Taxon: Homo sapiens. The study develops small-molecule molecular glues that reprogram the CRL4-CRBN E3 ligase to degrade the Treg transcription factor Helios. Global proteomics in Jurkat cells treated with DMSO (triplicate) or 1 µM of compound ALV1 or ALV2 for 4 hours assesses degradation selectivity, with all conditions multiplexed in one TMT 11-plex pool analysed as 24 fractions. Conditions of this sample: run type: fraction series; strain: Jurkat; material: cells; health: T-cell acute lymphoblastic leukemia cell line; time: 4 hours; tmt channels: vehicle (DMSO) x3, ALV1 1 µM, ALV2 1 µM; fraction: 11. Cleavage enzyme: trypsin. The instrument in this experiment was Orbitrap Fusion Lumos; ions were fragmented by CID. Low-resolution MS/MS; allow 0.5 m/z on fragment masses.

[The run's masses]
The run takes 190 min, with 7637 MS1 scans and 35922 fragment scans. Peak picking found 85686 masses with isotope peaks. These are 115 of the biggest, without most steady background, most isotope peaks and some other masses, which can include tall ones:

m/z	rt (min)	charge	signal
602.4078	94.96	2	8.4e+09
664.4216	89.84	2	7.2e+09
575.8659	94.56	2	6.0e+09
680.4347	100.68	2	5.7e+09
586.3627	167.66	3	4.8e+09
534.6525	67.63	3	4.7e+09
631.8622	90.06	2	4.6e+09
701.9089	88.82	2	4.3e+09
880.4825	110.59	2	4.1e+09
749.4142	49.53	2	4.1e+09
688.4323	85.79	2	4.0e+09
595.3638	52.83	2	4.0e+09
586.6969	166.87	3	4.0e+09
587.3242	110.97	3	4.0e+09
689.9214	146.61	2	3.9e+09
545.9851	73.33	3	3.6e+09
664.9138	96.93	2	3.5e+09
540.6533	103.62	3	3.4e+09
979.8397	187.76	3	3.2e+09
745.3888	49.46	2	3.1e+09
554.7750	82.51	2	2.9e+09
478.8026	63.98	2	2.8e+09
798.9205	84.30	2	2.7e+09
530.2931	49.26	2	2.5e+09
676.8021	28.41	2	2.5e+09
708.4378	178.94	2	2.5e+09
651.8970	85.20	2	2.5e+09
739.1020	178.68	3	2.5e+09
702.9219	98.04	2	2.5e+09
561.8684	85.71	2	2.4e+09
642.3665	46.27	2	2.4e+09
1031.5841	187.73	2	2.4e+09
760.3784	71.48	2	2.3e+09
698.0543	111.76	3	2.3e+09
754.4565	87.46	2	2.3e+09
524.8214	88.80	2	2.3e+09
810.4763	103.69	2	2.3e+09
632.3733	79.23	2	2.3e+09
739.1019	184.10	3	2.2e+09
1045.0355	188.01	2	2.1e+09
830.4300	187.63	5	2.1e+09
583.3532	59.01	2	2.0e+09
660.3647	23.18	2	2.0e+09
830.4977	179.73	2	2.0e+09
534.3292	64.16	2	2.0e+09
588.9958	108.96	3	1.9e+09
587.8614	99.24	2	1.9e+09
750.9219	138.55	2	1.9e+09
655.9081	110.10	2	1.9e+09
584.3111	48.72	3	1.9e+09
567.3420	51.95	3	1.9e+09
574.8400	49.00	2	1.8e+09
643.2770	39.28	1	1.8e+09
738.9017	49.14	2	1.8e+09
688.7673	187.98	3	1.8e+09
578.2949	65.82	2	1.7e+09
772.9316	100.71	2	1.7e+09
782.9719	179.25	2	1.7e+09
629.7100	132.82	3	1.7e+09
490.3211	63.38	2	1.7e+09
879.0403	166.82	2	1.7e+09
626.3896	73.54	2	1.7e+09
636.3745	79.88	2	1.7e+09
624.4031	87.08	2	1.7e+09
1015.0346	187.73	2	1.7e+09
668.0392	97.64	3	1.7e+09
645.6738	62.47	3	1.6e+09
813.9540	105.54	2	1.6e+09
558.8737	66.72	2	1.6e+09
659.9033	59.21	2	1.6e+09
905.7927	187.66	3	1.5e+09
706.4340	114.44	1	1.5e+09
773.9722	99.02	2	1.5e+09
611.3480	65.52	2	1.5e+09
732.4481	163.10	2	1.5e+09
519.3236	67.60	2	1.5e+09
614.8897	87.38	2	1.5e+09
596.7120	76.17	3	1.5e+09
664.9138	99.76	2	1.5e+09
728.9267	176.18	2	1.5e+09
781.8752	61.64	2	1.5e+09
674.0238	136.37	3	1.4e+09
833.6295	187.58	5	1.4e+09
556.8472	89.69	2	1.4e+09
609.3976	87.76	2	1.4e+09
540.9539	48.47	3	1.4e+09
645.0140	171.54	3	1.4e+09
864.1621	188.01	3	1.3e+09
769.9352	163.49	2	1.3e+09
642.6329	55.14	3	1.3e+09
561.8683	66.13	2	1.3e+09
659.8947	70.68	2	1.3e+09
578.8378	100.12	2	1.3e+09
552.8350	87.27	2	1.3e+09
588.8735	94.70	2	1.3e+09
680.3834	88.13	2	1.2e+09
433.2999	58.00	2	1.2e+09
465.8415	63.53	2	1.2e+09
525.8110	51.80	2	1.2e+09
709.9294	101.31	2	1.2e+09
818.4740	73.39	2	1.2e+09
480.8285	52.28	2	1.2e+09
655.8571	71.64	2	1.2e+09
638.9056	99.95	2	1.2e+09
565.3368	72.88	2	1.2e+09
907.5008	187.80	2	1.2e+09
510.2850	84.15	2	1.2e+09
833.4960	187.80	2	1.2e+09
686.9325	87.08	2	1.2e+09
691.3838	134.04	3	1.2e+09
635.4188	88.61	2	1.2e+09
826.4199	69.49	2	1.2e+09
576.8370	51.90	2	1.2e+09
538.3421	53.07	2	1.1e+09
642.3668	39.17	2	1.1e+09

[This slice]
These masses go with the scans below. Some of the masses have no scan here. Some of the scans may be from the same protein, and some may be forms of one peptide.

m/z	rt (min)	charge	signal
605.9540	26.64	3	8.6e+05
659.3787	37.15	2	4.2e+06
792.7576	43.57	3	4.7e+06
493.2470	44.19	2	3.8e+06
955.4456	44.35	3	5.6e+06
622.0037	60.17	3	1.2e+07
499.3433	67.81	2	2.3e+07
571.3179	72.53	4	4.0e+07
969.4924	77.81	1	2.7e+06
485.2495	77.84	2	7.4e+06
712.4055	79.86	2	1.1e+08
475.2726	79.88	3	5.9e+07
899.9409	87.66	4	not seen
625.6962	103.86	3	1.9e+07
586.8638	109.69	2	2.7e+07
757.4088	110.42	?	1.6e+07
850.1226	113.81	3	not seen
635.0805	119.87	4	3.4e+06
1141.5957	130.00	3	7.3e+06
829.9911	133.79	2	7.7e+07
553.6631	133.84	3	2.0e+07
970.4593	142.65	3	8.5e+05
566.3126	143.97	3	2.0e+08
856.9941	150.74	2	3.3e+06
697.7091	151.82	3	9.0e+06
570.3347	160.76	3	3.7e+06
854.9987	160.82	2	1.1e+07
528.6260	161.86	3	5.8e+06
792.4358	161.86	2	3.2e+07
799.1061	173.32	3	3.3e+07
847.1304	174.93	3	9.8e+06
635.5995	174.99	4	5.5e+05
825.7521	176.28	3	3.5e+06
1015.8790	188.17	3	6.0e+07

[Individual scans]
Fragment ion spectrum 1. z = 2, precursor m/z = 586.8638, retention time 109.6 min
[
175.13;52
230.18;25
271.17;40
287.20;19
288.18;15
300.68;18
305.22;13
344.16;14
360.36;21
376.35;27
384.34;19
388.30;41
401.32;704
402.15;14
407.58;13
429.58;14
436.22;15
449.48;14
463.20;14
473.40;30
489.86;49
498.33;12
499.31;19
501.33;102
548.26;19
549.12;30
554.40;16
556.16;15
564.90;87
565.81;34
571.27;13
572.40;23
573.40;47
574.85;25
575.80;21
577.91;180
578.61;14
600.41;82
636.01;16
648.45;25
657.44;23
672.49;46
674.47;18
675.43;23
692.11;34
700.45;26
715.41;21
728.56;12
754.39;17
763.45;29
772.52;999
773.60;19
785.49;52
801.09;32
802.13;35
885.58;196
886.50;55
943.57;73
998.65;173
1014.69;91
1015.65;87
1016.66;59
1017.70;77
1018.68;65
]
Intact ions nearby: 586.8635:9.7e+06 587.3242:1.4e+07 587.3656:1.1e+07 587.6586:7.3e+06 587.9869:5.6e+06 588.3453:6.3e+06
Candidate peptides:
* [TMT6plex]-GTLVGDILR: almost certain
From: Protein arginine methyltransferase NDUFAF7, mitochondrial (NDUFAF7, Q7L592)
Peak labels:
772.52 → b6+
401.32 → y3+
885.58 → b7+
577.91 → prec-H2O++
998.65 → b8+
501.33 → b3+
600.41 → b4+
175.13 → y1+
785.49 → y7+
573.40 → y5+
672.49 → y6+
388.30 → b2+
271.17 → y2-NH3+
473.40 → a3+
572.40 → a4+
657.44 → b5+
360.36 → a2+
773.60 → b6+ iso1
402.15 → y3+ iso1

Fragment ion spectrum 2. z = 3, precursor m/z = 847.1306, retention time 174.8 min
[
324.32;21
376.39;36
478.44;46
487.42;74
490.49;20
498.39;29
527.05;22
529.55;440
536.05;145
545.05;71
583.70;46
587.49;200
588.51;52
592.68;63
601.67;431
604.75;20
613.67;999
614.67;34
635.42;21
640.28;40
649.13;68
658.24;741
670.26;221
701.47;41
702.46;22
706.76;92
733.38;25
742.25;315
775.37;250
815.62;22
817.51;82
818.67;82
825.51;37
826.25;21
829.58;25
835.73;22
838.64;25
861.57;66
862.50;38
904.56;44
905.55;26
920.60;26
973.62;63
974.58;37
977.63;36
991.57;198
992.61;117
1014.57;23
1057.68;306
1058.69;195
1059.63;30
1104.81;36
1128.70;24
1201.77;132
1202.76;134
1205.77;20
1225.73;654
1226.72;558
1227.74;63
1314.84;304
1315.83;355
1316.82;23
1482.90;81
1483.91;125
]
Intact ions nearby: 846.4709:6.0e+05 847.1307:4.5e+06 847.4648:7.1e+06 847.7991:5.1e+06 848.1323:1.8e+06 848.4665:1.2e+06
Candidate peptides:
* [TMT6plex]-GLSSGWSSPLLPAPVC[Carbamidomethyl]NPNK[TMT6plex]: almost certain
From: PAS domain-containing serine/threonine-protein kinase (PASK, Q96RG2)
Peak labels:
613.67 → y9++
658.24 → b11++
1225.73 → y9+
1226.72 → y9+ iso1
529.55 → y7++
601.67 → b10++
742.25 → b13++
1057.68 → y7+
1314.84 → b11+
775.37 → y12++
670.26 → y10++
587.49 → y3+
991.57 → b8+
1058.69 → y7+ iso1
1201.77 → b10+
992.61 → b8+ iso1
706.76 → b12++
817.51 → b6+
818.67 → y13++
1482.90 → b13+
487.42 → b3+
649.13 → b11-H2O++
861.57 → y5+
973.62 → b8-H2O+
588.51 → y3+ iso1
904.56 → b7+
701.47 → y4+
862.50 → y5+ iso1
974.58 → b8-H2O+ iso1
376.39 → y1+
905.55 → b7+ iso1
1128.70 → y8+
702.46 → y4+ iso1
490.49 → y2+

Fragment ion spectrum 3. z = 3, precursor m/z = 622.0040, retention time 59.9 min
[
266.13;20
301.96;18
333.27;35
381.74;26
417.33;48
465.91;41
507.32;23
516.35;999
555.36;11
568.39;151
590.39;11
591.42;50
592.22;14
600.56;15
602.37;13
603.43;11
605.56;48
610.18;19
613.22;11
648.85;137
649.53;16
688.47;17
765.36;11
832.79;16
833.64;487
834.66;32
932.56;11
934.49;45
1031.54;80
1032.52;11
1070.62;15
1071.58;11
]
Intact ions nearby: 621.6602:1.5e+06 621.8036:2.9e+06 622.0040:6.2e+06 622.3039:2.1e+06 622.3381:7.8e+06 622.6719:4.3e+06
Candidate peptides:
* [TMT6plex]-PAVAPPAPPSSSQLC[Carbamidomethyl]R: highly likely
From: Zinc finger CCCH domain-containing protein 14 (ZC3H14, Q6PJT7)
Peak labels:
516.35 → y9++
833.64 → b7+
568.39 → b4+
648.85 → y12++
1031.54 → y9+
591.42 → y11-H2O++
417.33 → b7++
934.49 → y8+
465.91 → b8++
333.27 → b5++
834.66 → b7+ iso1
381.74 → b6++
507.32 → y9-H2O++
1032.52 → y9+ iso1

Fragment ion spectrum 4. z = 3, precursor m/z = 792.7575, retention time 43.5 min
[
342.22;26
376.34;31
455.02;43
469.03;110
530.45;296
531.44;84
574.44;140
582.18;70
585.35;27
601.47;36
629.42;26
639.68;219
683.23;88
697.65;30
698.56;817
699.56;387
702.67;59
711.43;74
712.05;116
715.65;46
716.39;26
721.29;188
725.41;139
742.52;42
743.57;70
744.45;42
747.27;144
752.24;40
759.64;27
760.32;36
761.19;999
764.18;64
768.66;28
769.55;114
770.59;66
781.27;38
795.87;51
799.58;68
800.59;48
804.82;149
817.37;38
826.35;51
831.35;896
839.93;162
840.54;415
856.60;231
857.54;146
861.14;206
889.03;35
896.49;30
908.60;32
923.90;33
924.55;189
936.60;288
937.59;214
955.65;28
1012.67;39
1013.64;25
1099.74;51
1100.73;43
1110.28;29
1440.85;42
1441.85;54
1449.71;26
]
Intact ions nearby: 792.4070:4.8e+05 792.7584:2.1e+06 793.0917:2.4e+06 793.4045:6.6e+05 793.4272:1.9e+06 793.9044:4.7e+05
Candidate peptides:
* [TMT6plex]-STPNLGHPEDSGVSAPAPGK[TMT6plex]: almost certain
From: E3 ubiquitin-protein ligase BRE1B (RNF40, O75150)
Peak labels:
761.19 → b13++
831.35 → b15-H2O++ or b15-NH3++
698.56 → y5+
699.56 → y5+ iso1
530.45 → y3+
936.60 → b7+
856.60 → y7+
639.68 → b10++
937.59 → b7+ iso1
721.29 → y13++
839.93 → b15++
804.82 → b14++
857.54 → y7+ iso1
725.41 → b5-NH3+
769.55 → y6+
469.03 → b7++
683.23 → b11++
531.44 → y3+ iso1
711.43 → b12++
799.58 → b6+
770.59 → y6+ iso1
1099.74 → y10+
1100.73 → y10+ iso1
742.52 → b5+
1440.85 → y13+
1012.67 → y9+
601.47 → y4+
908.60 → a7+
376.34 → y1+
955.65 → y8+
629.42 → b4+
1013.64 → y9+ iso1

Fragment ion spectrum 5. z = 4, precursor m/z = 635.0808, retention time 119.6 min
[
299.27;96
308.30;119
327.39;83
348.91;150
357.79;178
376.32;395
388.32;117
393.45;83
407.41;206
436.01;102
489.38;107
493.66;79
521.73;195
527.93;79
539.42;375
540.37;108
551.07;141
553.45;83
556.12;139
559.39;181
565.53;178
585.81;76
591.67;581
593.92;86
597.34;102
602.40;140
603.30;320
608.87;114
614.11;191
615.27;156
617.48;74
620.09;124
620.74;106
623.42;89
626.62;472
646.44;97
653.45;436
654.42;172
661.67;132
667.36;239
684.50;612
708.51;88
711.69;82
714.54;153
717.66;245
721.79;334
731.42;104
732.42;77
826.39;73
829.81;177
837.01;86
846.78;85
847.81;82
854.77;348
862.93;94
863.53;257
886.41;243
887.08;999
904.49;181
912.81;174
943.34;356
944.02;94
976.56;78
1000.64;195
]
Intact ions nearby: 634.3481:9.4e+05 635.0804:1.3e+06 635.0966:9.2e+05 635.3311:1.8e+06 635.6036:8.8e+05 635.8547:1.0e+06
Candidate peptides:
* [TMT6plex]-HFTVVGDDYHAWNINYK[TMT6plex]: almost certain
From: Voltage-gated hydrogen channel 1 (HVCN1, Q96D96)
Peak labels:
591.67 → b13+++
653.45 → y3+
376.32 → y1+
539.42 → y2+
943.34 → b14++
721.79 → b16+++
886.41 → b13++
407.41 → b5++
357.79 → b4++
829.81 → b12++
912.81 → y13++
654.42 → y3+ iso1
714.54 → b4+
551.07 → b8++
308.30 → b3++
540.37 → y2+ iso1
597.34 → b3-H2O+
436.01 → b6++
862.93 → y12++
327.39 → y3++
493.66 → b7++

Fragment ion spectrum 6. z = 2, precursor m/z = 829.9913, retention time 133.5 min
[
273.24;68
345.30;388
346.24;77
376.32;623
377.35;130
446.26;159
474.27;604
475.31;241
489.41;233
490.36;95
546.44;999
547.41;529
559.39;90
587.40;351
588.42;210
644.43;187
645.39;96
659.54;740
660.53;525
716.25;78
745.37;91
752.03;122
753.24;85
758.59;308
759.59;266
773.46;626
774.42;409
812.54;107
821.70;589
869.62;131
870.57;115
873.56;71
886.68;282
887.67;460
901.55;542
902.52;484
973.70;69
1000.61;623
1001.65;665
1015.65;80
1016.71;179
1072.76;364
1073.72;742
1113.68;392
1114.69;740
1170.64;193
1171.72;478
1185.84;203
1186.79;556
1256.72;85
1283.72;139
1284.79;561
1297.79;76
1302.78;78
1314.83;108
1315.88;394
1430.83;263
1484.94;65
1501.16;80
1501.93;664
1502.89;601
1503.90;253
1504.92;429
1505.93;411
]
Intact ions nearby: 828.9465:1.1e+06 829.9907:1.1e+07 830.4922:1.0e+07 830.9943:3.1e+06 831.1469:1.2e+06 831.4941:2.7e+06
Candidate peptides:
* [TMT6plex]-DELGEQVLGLK[TMT6plex]: almost certain
From: E3 ubiquitin-protein ligase BRE1B (RNF40, O75150)
Peak labels:
546.44 → y3+
659.54 → y4+
773.46 → b5+
376.32 → y1+
1000.61 → b7+
474.27 → b2+
901.55 → b6+
774.42 → b5+ iso1
1113.68 → b8+
345.30 → b1+
1072.76 → y8+
587.40 → b3+
758.59 → y5+
886.68 → y6+
475.31 → b2+ iso1
489.41 → y2+
1185.84 → y9+
1170.64 → b9+
644.43 → b4+
446.26 → a2+
1283.72 → b10+
869.62 → y6-NH3+
377.35 → y1+ iso1
1314.83 → y10+
645.39 → b4+ iso1
490.36 → y2+ iso1
559.39 → a3+
1015.65 → y7+
1297.79 → y10-NH3+
873.56 → a6+

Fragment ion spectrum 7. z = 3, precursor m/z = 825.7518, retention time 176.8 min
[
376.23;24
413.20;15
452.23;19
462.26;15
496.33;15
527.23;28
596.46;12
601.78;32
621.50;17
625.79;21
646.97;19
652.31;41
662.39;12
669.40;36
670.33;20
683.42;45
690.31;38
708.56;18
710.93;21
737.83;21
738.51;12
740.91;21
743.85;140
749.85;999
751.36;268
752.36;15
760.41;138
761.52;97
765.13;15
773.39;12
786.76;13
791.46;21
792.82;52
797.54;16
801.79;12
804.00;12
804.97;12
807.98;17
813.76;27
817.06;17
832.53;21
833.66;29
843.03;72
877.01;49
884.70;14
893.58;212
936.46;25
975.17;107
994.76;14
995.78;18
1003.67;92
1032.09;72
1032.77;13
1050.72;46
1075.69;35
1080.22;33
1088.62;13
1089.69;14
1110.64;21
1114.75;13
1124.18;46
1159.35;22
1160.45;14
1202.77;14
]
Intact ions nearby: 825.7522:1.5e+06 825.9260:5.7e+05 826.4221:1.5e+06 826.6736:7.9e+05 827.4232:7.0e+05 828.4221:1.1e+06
Candidate peptides:
* [Acetyl]-GEPSGGYTYTQTSIFLFHAK[TMT6plex]: almost certain
From: Isoform 3 of L-lactate dehydrogenase A chain (LDHA, P00338-3)
Peak labels:
749.85 → y18+++
893.58 → y13++
743.85 → y18-H2O+++
975.17 → y14++
1003.67 → y15++
1032.09 → y16++
843.03 → y12++
1050.72 → b19++
1124.18 → y18++
690.31 → b7+
1075.69 → y17++
527.23 → b6+
936.46 → b9-H2O+
376.23 → y1+
710.93 → y10++
791.46 → b8+

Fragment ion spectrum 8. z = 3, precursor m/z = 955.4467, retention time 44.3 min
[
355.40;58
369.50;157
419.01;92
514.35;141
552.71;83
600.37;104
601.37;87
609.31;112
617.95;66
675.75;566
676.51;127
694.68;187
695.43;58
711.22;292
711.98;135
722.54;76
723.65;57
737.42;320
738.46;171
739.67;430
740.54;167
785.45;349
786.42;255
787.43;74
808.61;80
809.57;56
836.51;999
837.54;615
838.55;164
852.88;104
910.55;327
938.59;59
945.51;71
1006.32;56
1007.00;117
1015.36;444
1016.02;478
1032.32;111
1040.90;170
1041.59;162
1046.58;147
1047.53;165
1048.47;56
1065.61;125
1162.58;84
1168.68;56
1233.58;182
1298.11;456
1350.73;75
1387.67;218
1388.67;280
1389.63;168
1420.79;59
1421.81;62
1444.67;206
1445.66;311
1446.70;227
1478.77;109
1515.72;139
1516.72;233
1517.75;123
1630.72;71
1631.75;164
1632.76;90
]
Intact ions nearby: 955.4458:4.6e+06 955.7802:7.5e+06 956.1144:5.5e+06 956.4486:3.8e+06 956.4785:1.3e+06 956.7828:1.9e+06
Candidate peptides:
* [TMT6plex]-ESPGHVPSTLDAGPEDTC[Carbamidomethyl]PSAEEPR: almost certain
From: PAS domain-containing serine/threonine-protein kinase (PASK, Q96RG2)
Peak labels:
836.51 → b6+
837.54 → b6+ iso1
675.75 → b11++
1015.36 → y19++
739.67 → b13++
785.45 → y7+
737.42 → b5+
711.22 → b12++
1387.67 → y12+
1444.67 → y13+
694.68 → y12++
738.46 → b5+ iso1
1040.90 → b18++
369.50 → b5++
1046.58 → y9+
1515.72 → y14+
852.88 → b15++
600.37 → b4+
419.01 → b6++
601.37 → y5+
1630.72 → y15+
945.51 → y8+
617.95 → b10++
1421.81 → b12+ iso1
1420.79 → b12+

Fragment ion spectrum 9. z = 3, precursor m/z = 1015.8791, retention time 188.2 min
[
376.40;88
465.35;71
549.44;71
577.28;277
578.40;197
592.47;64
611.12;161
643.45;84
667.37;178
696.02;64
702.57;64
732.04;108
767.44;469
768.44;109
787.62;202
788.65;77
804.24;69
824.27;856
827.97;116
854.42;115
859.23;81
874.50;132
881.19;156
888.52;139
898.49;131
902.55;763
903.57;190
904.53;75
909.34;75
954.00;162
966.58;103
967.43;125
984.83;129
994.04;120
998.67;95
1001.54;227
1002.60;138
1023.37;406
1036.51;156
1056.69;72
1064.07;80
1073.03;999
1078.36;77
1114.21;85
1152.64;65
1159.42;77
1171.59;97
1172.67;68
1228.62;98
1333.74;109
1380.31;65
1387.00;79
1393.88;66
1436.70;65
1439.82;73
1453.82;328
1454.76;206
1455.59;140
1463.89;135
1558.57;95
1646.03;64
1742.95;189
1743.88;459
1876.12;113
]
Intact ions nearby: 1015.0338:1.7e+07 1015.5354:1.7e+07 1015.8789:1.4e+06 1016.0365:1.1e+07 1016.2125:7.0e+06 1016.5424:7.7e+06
Candidate peptides:
* [TMT6plex]-FESQDTVALLEAILDGIVDPVDSTLR: highly likely
From: DNA-dependent protein kinase catalytic subunit (PRKDC, P78527)
Peak labels:
1073.03 → b18++
824.27 → b13++
902.55 → y8+
767.44 → b12++
1023.37 → b17++
1001.54 → y9+
787.62 → y7+
903.57 → y8+ iso1
1742.95 → b14-NH3+
667.37 → b10++
611.12 → b9++
1036.51 → b7+
1002.60 → y9+ iso1
1333.74 → b10+
732.04 → b11++
966.58 → b16++
1228.62 → b21++
1171.59 → y11+
788.65 → y7+ iso1
1172.67 → y11+ iso1
1436.70 → b25++

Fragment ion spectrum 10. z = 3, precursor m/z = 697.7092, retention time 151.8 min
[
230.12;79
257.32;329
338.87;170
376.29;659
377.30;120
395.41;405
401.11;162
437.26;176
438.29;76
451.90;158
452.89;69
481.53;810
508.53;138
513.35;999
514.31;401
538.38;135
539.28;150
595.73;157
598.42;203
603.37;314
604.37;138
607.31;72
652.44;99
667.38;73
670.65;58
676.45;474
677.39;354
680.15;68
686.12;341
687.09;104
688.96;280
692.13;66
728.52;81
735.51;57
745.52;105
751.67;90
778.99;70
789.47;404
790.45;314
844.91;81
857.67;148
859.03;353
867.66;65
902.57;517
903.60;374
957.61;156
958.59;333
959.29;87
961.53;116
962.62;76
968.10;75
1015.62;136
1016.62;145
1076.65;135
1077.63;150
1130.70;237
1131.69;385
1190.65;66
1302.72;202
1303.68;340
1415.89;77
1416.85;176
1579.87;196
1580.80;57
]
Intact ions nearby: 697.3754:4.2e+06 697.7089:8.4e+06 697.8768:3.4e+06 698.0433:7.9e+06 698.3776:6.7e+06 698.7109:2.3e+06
Candidate peptides:
* [TMT6plex]-C[Carbamidomethyl]NVWILDGDLYHK[TMT6plex]: almost certain
From: Cytoplasmic dynein 1 light intermediate chain 1 (DYNC1LI1, Q9Y6G9) (or a close relative)
Peak labels:
513.35 → y2+
481.53 → y6++
376.29 → y1+
902.57 → b5+
676.45 → y3+
395.41 → y4++ or b4++
789.47 → b4+ or y4+
514.31 → y2+ iso1
903.60 → b5+ iso1
257.32 → y2++
603.37 → b3+
1130.70 → b7+
1302.72 → b9+ or y9+
338.87 → y3++
451.90 → b5++
595.73 → y8++
539.28 → y7++
508.53 → b6++
604.37 → b3+ iso1
1015.62 → b6+
1076.65 → y7+
377.30 → y1+ iso1
961.53 → y6+
1415.89 → b10+
962.62 → y6+ iso1

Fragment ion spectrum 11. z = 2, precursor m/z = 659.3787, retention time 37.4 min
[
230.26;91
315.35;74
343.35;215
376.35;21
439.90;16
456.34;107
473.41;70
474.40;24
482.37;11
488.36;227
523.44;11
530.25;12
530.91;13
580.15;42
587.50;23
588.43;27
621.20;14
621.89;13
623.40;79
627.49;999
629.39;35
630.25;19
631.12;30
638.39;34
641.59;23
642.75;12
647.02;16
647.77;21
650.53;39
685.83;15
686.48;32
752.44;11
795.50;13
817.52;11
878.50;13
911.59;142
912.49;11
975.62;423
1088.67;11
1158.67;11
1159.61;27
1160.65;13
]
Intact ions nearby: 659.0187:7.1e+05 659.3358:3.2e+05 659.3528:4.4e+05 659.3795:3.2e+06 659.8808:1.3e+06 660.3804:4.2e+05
Candidate peptides:
* [TMT6plex]-IPPEEM[Oxidation]K[TMT6plex]: highly likely
From: Cytoplasmic dynein 1 light intermediate chain 1 (DYNC1LI1, Q9Y6G9)
Peak labels:
975.62 → y6+
488.36 → y6++
343.35 → b1+
315.35 → a1+
650.53 → prec-H2O++
638.39 → a4+
376.35 → y1+

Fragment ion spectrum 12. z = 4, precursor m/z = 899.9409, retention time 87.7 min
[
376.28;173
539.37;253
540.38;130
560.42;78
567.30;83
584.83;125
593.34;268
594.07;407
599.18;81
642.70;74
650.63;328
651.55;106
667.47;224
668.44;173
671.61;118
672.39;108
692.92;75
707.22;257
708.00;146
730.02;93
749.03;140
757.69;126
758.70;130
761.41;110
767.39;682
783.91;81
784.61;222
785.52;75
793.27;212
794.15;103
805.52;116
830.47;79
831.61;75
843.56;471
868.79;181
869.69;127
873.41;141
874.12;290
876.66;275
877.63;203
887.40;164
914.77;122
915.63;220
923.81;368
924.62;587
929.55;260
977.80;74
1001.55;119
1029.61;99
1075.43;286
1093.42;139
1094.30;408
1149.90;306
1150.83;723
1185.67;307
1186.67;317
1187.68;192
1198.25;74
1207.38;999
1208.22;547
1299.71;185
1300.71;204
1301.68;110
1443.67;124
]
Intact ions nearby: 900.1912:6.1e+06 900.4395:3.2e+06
Candidate peptides:
* [TMT6plex]-C[Carbamidomethyl]AC[Carbamidomethyl]HQLTIQATAC[Carbamidomethyl]TPGGQINPNSGYQYK[TMT6plex]: almost certain
From: Histone-lysine N-methyltransferase SETDB1 (SETDB1, Q15047)
Peak labels:
923.81 → b14++
650.63 → y9++
1185.67 → y8+
1149.90 → b19++
876.66 → y14++
593.34 → a3+ or y8++
707.22 → b10++ or y10++
539.37 → y2+
667.47 → y3+
793.27 → b12++
1299.71 → y9+ or y22++
376.28 → y1+
887.40 → y5+
1093.42 → y18++ or b18++
757.69 → b11++
671.61 → b9++
830.47 → y4+

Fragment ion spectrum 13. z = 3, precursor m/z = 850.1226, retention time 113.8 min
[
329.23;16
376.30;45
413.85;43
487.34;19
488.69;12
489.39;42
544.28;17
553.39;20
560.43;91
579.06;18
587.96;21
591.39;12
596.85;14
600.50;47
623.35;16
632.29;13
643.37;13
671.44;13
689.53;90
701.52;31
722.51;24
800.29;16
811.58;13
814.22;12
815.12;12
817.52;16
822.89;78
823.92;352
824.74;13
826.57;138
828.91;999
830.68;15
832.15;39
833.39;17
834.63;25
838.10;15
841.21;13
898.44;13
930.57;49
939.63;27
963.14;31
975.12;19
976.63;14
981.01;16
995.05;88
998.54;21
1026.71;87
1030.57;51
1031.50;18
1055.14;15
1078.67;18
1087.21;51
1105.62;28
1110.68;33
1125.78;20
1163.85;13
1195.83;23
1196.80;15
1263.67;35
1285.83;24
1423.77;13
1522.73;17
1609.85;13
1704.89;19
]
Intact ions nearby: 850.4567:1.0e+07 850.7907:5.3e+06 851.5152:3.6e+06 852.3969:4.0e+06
Candidate peptides:
* [TMT6plex]-VSALTQM[Oxidation]ESAC[Carbamidomethyl]VSIHEALK[TMT6plex]: almost certain
From: Transmembrane emp24 domain-containing protein 7 (TMED7, Q9Y3B3) (or a close relative)
Peak labels:
826.57 → y5+
560.43 → y3+
689.53 → y4+
995.05 → b16++
1026.71 → y7+
1030.57 → b17++
1087.21 → b18++
930.57 → b15++
600.50 → b4+
376.30 → y1+
413.85 → y5++
489.39 → y2+
1263.67 → b10+
1110.68 → y18++
701.52 → b5+
1105.62 → b8+
939.63 → y6+
1285.83 → y9+
722.51 → y11++
587.96 → b9-H2O++
1125.78 → y8+
1609.85 → b13+
1423.77 → b11+

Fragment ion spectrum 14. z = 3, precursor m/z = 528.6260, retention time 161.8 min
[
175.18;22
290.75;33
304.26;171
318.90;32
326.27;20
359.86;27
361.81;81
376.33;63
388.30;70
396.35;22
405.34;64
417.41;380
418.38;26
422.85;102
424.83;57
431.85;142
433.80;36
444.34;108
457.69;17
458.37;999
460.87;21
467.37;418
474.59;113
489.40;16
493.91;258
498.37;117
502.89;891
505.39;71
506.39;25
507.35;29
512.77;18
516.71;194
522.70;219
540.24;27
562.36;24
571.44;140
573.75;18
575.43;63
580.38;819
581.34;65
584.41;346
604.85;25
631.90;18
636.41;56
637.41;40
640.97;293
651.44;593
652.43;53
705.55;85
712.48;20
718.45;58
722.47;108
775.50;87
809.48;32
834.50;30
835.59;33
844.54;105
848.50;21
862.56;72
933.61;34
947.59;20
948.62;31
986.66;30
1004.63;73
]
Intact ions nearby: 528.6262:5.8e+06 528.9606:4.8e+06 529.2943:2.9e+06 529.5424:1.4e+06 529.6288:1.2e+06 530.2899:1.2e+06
Candidate peptides:
* [TMT6plex]-LIDFGSAAYLER: almost certain
From: PAS domain-containing serine/threonine-protein kinase (PASK, Q96RG2)
Peak labels:
458.37 → b7-H2O++
502.89 → b8++
580.38 → y4+
651.44 → y5+
467.37 → b7++
417.41 → y3+
584.41 → b9++
640.97 → b10++
493.91 → b8-H2O++
522.70 → prec-H2O+++
304.26 → y2+
431.85 → b6++
571.44 → b3+
498.37 → y9-H2O++
722.47 → y6+
844.54 → b6-H2O+
422.85 → b6-H2O++
775.50 → b5+
705.55 → b11++
361.81 → y6++
1004.63 → b8+
862.56 → b6+
581.34 → y4+ iso1
405.34 → y7++
575.43 → b9-H2O++
718.45 → b4+
424.83 → y8-H2O++
652.43 → y5+ iso1
433.80 → y8++
933.61 → b7+
290.75 → y4++
809.48 → y7+
986.66 → b8-H2O+
507.35 → y9++
418.38 → y3+ iso1
562.36 → y4-H2O+
175.18 → y1+
848.50 → y8-H2O+

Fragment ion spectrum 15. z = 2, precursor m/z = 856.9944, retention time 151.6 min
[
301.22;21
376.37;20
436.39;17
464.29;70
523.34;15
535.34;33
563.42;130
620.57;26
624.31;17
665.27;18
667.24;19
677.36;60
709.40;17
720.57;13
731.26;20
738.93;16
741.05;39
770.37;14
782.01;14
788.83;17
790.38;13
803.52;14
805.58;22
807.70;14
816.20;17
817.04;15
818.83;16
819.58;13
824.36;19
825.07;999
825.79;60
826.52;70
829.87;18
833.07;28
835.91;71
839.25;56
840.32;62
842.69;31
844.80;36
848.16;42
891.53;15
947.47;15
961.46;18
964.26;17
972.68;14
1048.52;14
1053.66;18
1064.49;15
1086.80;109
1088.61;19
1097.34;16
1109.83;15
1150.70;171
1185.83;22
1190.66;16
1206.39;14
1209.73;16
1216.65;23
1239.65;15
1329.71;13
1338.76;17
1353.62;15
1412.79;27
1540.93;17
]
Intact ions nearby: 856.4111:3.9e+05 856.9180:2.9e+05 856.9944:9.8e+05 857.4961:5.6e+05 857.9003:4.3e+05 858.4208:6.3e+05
Candidate peptides:
* [TMT6plex]-AYVPALQM[Oxidation]AFK[TMT6plex]: almost certain
From: DNA-dependent protein kinase catalytic subunit (PRKDC, P78527)
Peak labels:
1150.70 → y8+
563.42 → b3+
826.52 → b6-H2O+
464.29 → b2+
848.16 → prec-H2O++
535.34 → a3+
1412.79 → y10+
301.22 → b1+
376.37 → y1+
731.26 → b5+

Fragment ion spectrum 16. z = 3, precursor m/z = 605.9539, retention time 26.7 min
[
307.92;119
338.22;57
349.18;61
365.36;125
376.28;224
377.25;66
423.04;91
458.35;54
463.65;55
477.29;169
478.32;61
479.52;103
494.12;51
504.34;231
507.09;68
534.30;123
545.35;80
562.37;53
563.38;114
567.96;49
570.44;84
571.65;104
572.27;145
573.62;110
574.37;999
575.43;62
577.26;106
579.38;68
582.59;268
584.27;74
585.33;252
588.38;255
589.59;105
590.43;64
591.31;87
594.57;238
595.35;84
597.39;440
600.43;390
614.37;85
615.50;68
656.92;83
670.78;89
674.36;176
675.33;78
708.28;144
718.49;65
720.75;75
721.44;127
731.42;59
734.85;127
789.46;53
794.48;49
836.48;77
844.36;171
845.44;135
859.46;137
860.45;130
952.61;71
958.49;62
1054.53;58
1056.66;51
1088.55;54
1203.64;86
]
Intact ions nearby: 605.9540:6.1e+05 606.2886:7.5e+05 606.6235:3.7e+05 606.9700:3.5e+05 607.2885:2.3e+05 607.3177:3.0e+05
Candidate peptides:
* [TMT6plex]-EWEGQIDDHQSSR: almost certain
From: Interleukin-1 receptor-associated kinase 1-binding protein 1 (IRAK1BP1, Q5VVH5)
Peak labels:
597.39 → y5-NH3+
600.43 → prec-H2O+++
674.36 → b3+
844.36 → y7+
477.29 → y4+
859.46 → b5+
365.36 → y6++
534.30 → y9-H2O++
307.92 → y5++
571.65 → y10++
479.52 → y8++
423.04 → y7++
670.78 → b9++
614.37 → y5+
545.35 → b2+
675.33 → b3+ iso1
349.18 → y3+
478.32 → y4+ iso1
731.42 → b4+

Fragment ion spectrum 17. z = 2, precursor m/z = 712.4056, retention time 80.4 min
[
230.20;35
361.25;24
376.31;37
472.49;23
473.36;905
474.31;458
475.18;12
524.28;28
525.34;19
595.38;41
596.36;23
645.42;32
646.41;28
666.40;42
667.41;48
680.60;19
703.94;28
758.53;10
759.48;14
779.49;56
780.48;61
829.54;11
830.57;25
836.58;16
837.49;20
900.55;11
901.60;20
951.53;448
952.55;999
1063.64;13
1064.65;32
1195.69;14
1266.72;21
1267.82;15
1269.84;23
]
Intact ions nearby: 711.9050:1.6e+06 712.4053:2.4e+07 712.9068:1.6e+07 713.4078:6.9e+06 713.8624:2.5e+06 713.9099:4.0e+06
Candidate peptides:
* [TMT6plex]-MYAALGDPK[TMT6plex]: almost certain
From: DNA-dependent protein kinase catalytic subunit (PRKDC, P78527)
Peak labels:
473.36 → y2+
951.53 → b7+
779.49 → b5+
666.40 → b4+
595.38 → b3+
376.31 → y1+
645.42 → y4+
524.28 → b2+
361.25 → b1+
836.58 → b6+
829.54 → y6+
758.53 → y5+

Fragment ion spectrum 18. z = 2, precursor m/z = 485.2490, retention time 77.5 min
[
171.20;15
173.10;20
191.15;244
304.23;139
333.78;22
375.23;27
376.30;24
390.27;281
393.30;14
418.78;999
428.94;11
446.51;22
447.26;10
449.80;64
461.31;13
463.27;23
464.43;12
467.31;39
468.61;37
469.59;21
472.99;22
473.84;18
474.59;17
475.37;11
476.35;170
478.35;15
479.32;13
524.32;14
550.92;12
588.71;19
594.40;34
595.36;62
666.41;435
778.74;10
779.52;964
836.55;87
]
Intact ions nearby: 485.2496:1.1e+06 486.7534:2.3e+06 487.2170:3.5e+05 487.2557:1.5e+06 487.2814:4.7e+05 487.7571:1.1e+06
Compared with scan 17, this peptide measures about 454.31 Da lighter. Recurring here: that scan's b3+, b4+, b5+ and b6+. Moved by the same mass: that scan's y4+ to 191.15 (y2+ here), y5+ to 304.23 (y3+ here), y6+ to 375.23 (y4+ here).
Candidate peptides:
* [TMT6plex]-MYAALGD: almost certain
From: DNA-dependent protein kinase catalytic subunit (PRKDC, P78527)
Peak labels:
779.52 → b5+
666.41 → b4+
191.15 → y2+
476.35 → prec-H2O++
304.23 → y3+
836.55 → b6+
595.36 → b3+
375.23 → y4+

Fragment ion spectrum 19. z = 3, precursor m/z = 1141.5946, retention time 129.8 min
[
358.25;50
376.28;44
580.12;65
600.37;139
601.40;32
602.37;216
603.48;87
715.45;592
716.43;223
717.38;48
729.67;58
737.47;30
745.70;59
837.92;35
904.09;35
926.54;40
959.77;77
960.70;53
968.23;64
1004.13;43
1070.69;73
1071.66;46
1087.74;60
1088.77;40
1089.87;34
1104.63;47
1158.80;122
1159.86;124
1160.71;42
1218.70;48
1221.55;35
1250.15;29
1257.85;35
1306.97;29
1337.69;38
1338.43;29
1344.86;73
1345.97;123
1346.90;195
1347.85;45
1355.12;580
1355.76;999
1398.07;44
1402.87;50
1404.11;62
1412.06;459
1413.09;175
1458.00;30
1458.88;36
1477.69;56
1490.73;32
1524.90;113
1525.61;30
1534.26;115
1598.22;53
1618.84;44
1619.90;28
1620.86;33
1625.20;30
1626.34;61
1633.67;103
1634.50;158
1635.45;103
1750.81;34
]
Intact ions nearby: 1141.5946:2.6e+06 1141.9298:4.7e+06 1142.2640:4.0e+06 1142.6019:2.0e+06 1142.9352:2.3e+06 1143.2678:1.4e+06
Candidate peptides:
* [TMT6plex]-QLEDPNGSFSNAEMSELSVAQK[TMT6plex]PEK[TMT6plex]: almost certain
From: Zinc finger CCCH domain-containing protein 14 (ZC3H14, Q6PJT7)
Peak labels:
715.45 → b4+
1355.12 → y21++
1412.06 → y22++
716.43 → b4+ iso1
602.37 → y3+
600.37 → b3+
1159.86 → b20-H2O++
1345.97 → y21-H2O++
1158.80 → y6+
603.48 → y3+ iso1
959.77 → y4+
1344.86 → y8+
580.12 → y6++
1087.74 → y5+
729.67 → y9++
960.70 → y4+ iso1
358.25 → b1+
1618.84 → b13+
376.28 → y1+
1088.77 → y5+ iso1
926.54 → b6+
1257.85 → y7+
601.40 → b3+ iso1
1458.00 → y9+
1619.90 → b13+ iso1

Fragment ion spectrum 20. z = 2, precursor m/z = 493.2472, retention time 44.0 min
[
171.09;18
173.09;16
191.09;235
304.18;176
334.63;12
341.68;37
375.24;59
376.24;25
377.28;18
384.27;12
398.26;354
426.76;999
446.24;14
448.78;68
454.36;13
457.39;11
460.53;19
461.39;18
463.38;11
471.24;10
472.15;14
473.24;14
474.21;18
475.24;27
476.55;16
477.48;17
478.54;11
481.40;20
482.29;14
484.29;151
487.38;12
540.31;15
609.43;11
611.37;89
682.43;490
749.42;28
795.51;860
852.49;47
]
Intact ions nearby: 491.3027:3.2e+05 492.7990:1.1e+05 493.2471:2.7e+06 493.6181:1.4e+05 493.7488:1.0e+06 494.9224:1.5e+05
Relative to scan 18, this peptide measures about 16.00 Da heavier. Shared peaks include that scan's y2+, y3+ and y4+. Shifted by that mass: that scan's b3+ to 611.37, b4+ to 682.43, b5+ to 795.51, b6+ to 852.49.
Candidate peptides:
* [TMT6plex]-M[Oxidation]YAALGD: almost certain
From: DNA-dependent protein kinase catalytic subunit (PRKDC, P78527)
Peak labels:
795.51 → b5+
682.43 → b4+
191.09 → y2+
304.18 → y3+
484.29 → prec-H2O++
611.37 → b3+
375.24 → y4+
852.49 → b6+

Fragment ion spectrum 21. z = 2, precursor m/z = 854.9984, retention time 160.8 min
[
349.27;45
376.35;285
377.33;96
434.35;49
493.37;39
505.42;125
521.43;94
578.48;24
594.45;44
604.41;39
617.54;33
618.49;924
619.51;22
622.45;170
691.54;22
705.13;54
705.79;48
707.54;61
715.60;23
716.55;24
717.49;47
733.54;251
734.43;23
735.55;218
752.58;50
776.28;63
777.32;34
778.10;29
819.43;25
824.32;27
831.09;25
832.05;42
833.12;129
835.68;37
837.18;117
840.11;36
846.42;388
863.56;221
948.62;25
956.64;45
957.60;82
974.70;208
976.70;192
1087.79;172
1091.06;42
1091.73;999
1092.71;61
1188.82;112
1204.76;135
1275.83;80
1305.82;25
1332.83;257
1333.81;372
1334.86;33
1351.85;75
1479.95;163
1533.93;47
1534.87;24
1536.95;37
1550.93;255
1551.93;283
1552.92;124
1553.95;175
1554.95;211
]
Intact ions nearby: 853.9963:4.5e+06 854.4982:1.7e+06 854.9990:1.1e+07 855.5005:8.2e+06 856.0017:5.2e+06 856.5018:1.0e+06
Candidate peptides:
* [TMT6plex]-FGSTLQLDLEK[TMT6plex]: almost certain
From: R3H and coiled-coil domain-containing protein 1 (R3HCC1, Q9Y3T6)
Peak labels:
1091.73 → b8+
618.49 → y3+
846.42 → prec-H2O++
1333.81 → b10+
376.35 → y1+
1332.83 → y10+
733.54 → y4+
863.56 → b6+
735.55 → b5+
974.70 → y6+
976.70 → b7+
1087.79 → y7+
622.45 → b4+
1204.76 → b9+
505.42 → y2+
1188.82 → y8+
377.33 → b1+
521.43 → b3+
957.60 → y6-NH3+
1275.83 → y9+
1092.71 → b8+ iso1
707.54 → a5+
434.35 → b2+
717.49 → b5-H2O+
349.27 → a1+
956.64 → y6-H2O+
594.45 → a4+
604.41 → b4-H2O+
493.37 → a3+
1334.86 → b10+ iso1
1305.82 → a10+
948.62 → a7+
716.55 → y4-NH3+
715.60 → y4-H2O+
734.43 → y4+ iso1
619.51 → y3+ iso1

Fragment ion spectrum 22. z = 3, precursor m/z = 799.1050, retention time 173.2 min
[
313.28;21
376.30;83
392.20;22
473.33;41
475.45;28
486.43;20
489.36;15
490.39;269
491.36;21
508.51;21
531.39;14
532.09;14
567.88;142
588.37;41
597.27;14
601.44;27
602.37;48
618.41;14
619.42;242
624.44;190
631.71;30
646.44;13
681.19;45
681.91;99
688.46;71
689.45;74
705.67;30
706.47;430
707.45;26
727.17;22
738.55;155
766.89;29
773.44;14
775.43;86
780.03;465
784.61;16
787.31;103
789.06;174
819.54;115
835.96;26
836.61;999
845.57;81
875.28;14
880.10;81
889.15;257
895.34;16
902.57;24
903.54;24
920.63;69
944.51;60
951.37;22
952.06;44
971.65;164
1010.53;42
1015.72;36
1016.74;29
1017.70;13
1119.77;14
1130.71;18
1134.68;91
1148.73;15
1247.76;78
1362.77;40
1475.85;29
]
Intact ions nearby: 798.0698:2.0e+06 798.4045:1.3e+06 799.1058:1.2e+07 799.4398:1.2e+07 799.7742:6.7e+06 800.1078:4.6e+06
Candidate peptides:
* [TMT6plex]-TVTDEPVYIDLTLSENK[TMT6plex]: almost certain
From: WD repeat-containing protein 43 (WDR43, Q15061)
Peak labels:
836.61 → b13-H2O++
780.03 → b12-H2O++
706.47 → y4+
490.39 → y2+
889.15 → b14++
619.42 → y3+
624.44 → b9++
789.06 → b12++
971.65 → b7+
738.55 → b11++
567.88 → b8++
819.54 → y5+
681.91 → b10++
1134.68 → b8+
775.43 → b5+
376.30 → y1+
880.10 → b14-H2O++
845.57 → b13++
1247.76 → b9+
689.45 → y4-NH3+
688.46 → y4-H2O+
920.63 → y6+
944.51 → b15-H2O++
602.37 → y3-NH3+
1010.53 → b16++
473.33 → y2-NH3+
1362.77 → b10+
1015.72 → y7-H2O+
631.71 → y9++
1475.85 → b11+
601.44 → y3-H2O+
707.45 → y4+ iso1
902.57 → y6-H2O+
491.36 → y2+ iso1
1148.73 → y8+
531.39 → b3+
646.44 → b4+

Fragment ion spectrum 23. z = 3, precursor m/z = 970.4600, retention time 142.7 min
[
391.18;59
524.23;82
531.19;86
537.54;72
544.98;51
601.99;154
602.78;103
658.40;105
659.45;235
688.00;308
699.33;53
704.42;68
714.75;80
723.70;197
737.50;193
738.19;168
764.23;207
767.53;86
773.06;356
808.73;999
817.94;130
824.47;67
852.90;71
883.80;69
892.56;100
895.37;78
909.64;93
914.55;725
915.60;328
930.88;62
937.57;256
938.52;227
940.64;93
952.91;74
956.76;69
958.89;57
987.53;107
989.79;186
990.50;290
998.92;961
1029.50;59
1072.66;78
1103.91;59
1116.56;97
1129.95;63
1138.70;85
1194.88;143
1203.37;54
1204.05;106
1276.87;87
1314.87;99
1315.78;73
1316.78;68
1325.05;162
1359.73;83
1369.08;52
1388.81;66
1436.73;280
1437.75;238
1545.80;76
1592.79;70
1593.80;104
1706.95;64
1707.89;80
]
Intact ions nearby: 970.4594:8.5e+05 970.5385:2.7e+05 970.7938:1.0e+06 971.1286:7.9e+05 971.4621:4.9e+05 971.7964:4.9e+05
Candidate peptides:
* [TMT6plex]-GSYTEGLHENGVC[Carbamidomethyl]C[Carbamidomethyl]SDPLSLLESR: almost certain
From: Histone-lysine N-methyltransferase KMT5B (KMT5B, Q4FZB7)
Peak labels:
808.73 → b13-H2O++
998.92 → b16++
914.55 → y8+
915.60 → y8+ iso1
688.00 → b11++
1436.73 → y12+
937.57 → b7+
1437.75 → y12+ iso1
659.45 → b10++
737.50 → b12++
1325.05 → b22++
1194.88 → b20-H2O++
658.40 → y17+++
1116.56 → y10+
909.64 → y16-H2O++ or a7+
1276.87 → y11+
767.53 → b5+
1707.89 → y15+ iso1
537.54 → b3+
1592.79 → y14+
704.42 → y6+
824.47 → b6+
1706.95 → y15+
1029.50 → y9+
391.18 → y3+
1103.91 → b18++

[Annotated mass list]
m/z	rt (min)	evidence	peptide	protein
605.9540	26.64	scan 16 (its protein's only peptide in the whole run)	[TMT6plex]-EWEGQIDDHQSSR	IRAK1BP1 (rests on one peptide)
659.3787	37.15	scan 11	[TMT6plex]-IPPEEM[Oxidation]K[TMT6plex]	DYNC1LI1
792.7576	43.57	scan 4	[TMT6plex]-STPNLGHPEDSGVSAPAPGK[TMT6plex]	RNF40
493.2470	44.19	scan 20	[TMT6plex]-M[Oxidation]YAALGD	PRKDC
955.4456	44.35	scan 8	[TMT6plex]-ESPGHVPSTLDAGPEDTC[Carbamidomethyl]PSAEEPR	PASK
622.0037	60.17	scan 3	[TMT6plex]-PAVAPPAPPSSSQLC[Carbamidomethyl]R	ZC3H14
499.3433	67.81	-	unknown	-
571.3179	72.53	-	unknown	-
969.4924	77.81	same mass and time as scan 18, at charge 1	[TMT6plex]-MYAALGD	PRKDC
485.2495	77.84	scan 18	[TMT6plex]-MYAALGD	PRKDC
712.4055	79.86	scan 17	[TMT6plex]-MYAALGDPK[TMT6plex]	PRKDC
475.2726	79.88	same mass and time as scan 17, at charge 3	[TMT6plex]-MYAALGDPK[TMT6plex]	PRKDC
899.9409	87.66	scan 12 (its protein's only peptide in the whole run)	[TMT6plex]-C[Carbamidomethyl]AC[Carbamidomethyl]HQLTIQATAC[Carbamidomethyl]TPGGQINPNSGYQYK[TMT6plex]	SETDB1 (rests on one peptide)
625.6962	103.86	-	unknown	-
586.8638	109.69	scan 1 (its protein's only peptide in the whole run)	[TMT6plex]-GTLVGDILR	NDUFAF7 (rests on one peptide)
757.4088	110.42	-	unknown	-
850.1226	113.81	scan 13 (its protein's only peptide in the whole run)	[TMT6plex]-VSALTQM[Oxidation]ESAC[Carbamidomethyl]VSIHEALK[TMT6plex]	TMED7 (or a close relative) (rests on one peptide)
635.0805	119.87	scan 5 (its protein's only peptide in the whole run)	[TMT6plex]-HFTVVGDDYHAWNINYK[TMT6plex]	HVCN1 (rests on one peptide)
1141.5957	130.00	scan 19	[TMT6plex]-QLEDPNGSFSNAEMSELSVAQK[TMT6plex]PEK[TMT6plex]	ZC3H14
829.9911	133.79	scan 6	[TMT6plex]-DELGEQVLGLK[TMT6plex]	RNF40
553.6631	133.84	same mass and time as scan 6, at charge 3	[TMT6plex]-DELGEQVLGLK[TMT6plex]	RNF40
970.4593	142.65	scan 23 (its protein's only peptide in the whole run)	[TMT6plex]-GSYTEGLHENGVC[Carbamidomethyl]C[Carbamidomethyl]SDPLSLLESR	KMT5B (rests on one peptide)
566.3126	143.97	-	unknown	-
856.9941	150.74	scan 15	[TMT6plex]-AYVPALQM[Oxidation]AFK[TMT6plex]	PRKDC
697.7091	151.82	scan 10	[TMT6plex]-C[Carbamidomethyl]NVWILDGDLYHK[TMT6plex]	DYNC1LI1 (or a close relative)
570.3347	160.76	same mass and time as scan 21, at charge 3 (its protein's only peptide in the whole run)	[TMT6plex]-FGSTLQLDLEK[TMT6plex]	R3HCC1 (rests on one peptide)
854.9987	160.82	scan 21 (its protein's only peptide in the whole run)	[TMT6plex]-FGSTLQLDLEK[TMT6plex]	R3HCC1 (rests on one peptide)
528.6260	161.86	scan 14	[TMT6plex]-LIDFGSAAYLER	PASK
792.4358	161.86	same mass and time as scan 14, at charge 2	[TMT6plex]-LIDFGSAAYLER	PASK
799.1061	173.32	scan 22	[TMT6plex]-TVTDEPVYIDLTLSENK[TMT6plex]	WDR43
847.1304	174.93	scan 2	[TMT6plex]-GLSSGWSSPLLPAPVC[Carbamidomethyl]NPNK[TMT6plex]	PASK
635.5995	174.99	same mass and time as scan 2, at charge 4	[TMT6plex]-GLSSGWSSPLLPAPVC[Carbamidomethyl]NPNK[TMT6plex]	PASK
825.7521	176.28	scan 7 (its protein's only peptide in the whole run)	[Acetyl]-GEPSGGYTYTQTSIFLFHAK[TMT6plex]	LDHA (rests on one peptide)
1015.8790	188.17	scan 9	[TMT6plex]-FESQDTVALLEAILDGIVDPVDSTLR	PRKDC

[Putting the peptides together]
- Scans 2, 8 and 14: 3 peptides of PAS domain-containing serine/threonine-protein kinase (PASK, Q96RG2). These scans cover residues 113-132, 842-866 and 1144-1155 of its 1323 residues.
- Scans 3 and 19: 2 peptides of Zinc finger CCCH domain-containing protein 14 (ZC3H14, Q6PJT7). These scans cover residues 572-596 and 668-683 of its 736 residues.
- Scans 4 and 6: 2 peptides of E3 ubiquitin-protein ligase BRE1B (RNF40, O75150). These scans cover residues 528-547 and 808-818 of its 1001 residues.
- Scans 9, 15, 17, 18 and 20: 4 peptides of DNA-dependent protein kinase catalytic subunit (PRKDC, P78527). These scans cover residues 747-757, 1001-1026 and 3613-3621 of its 4128 residues.
- Scans 10 and 11: 2 peptides of Cytoplasmic dynein 1 light intermediate chain 1 (DYNC1LI1, Q9Y6G9). These scans cover residues 117-129 and 178-184 of its 523 residues. 1 of the peptides could also come from a close relative.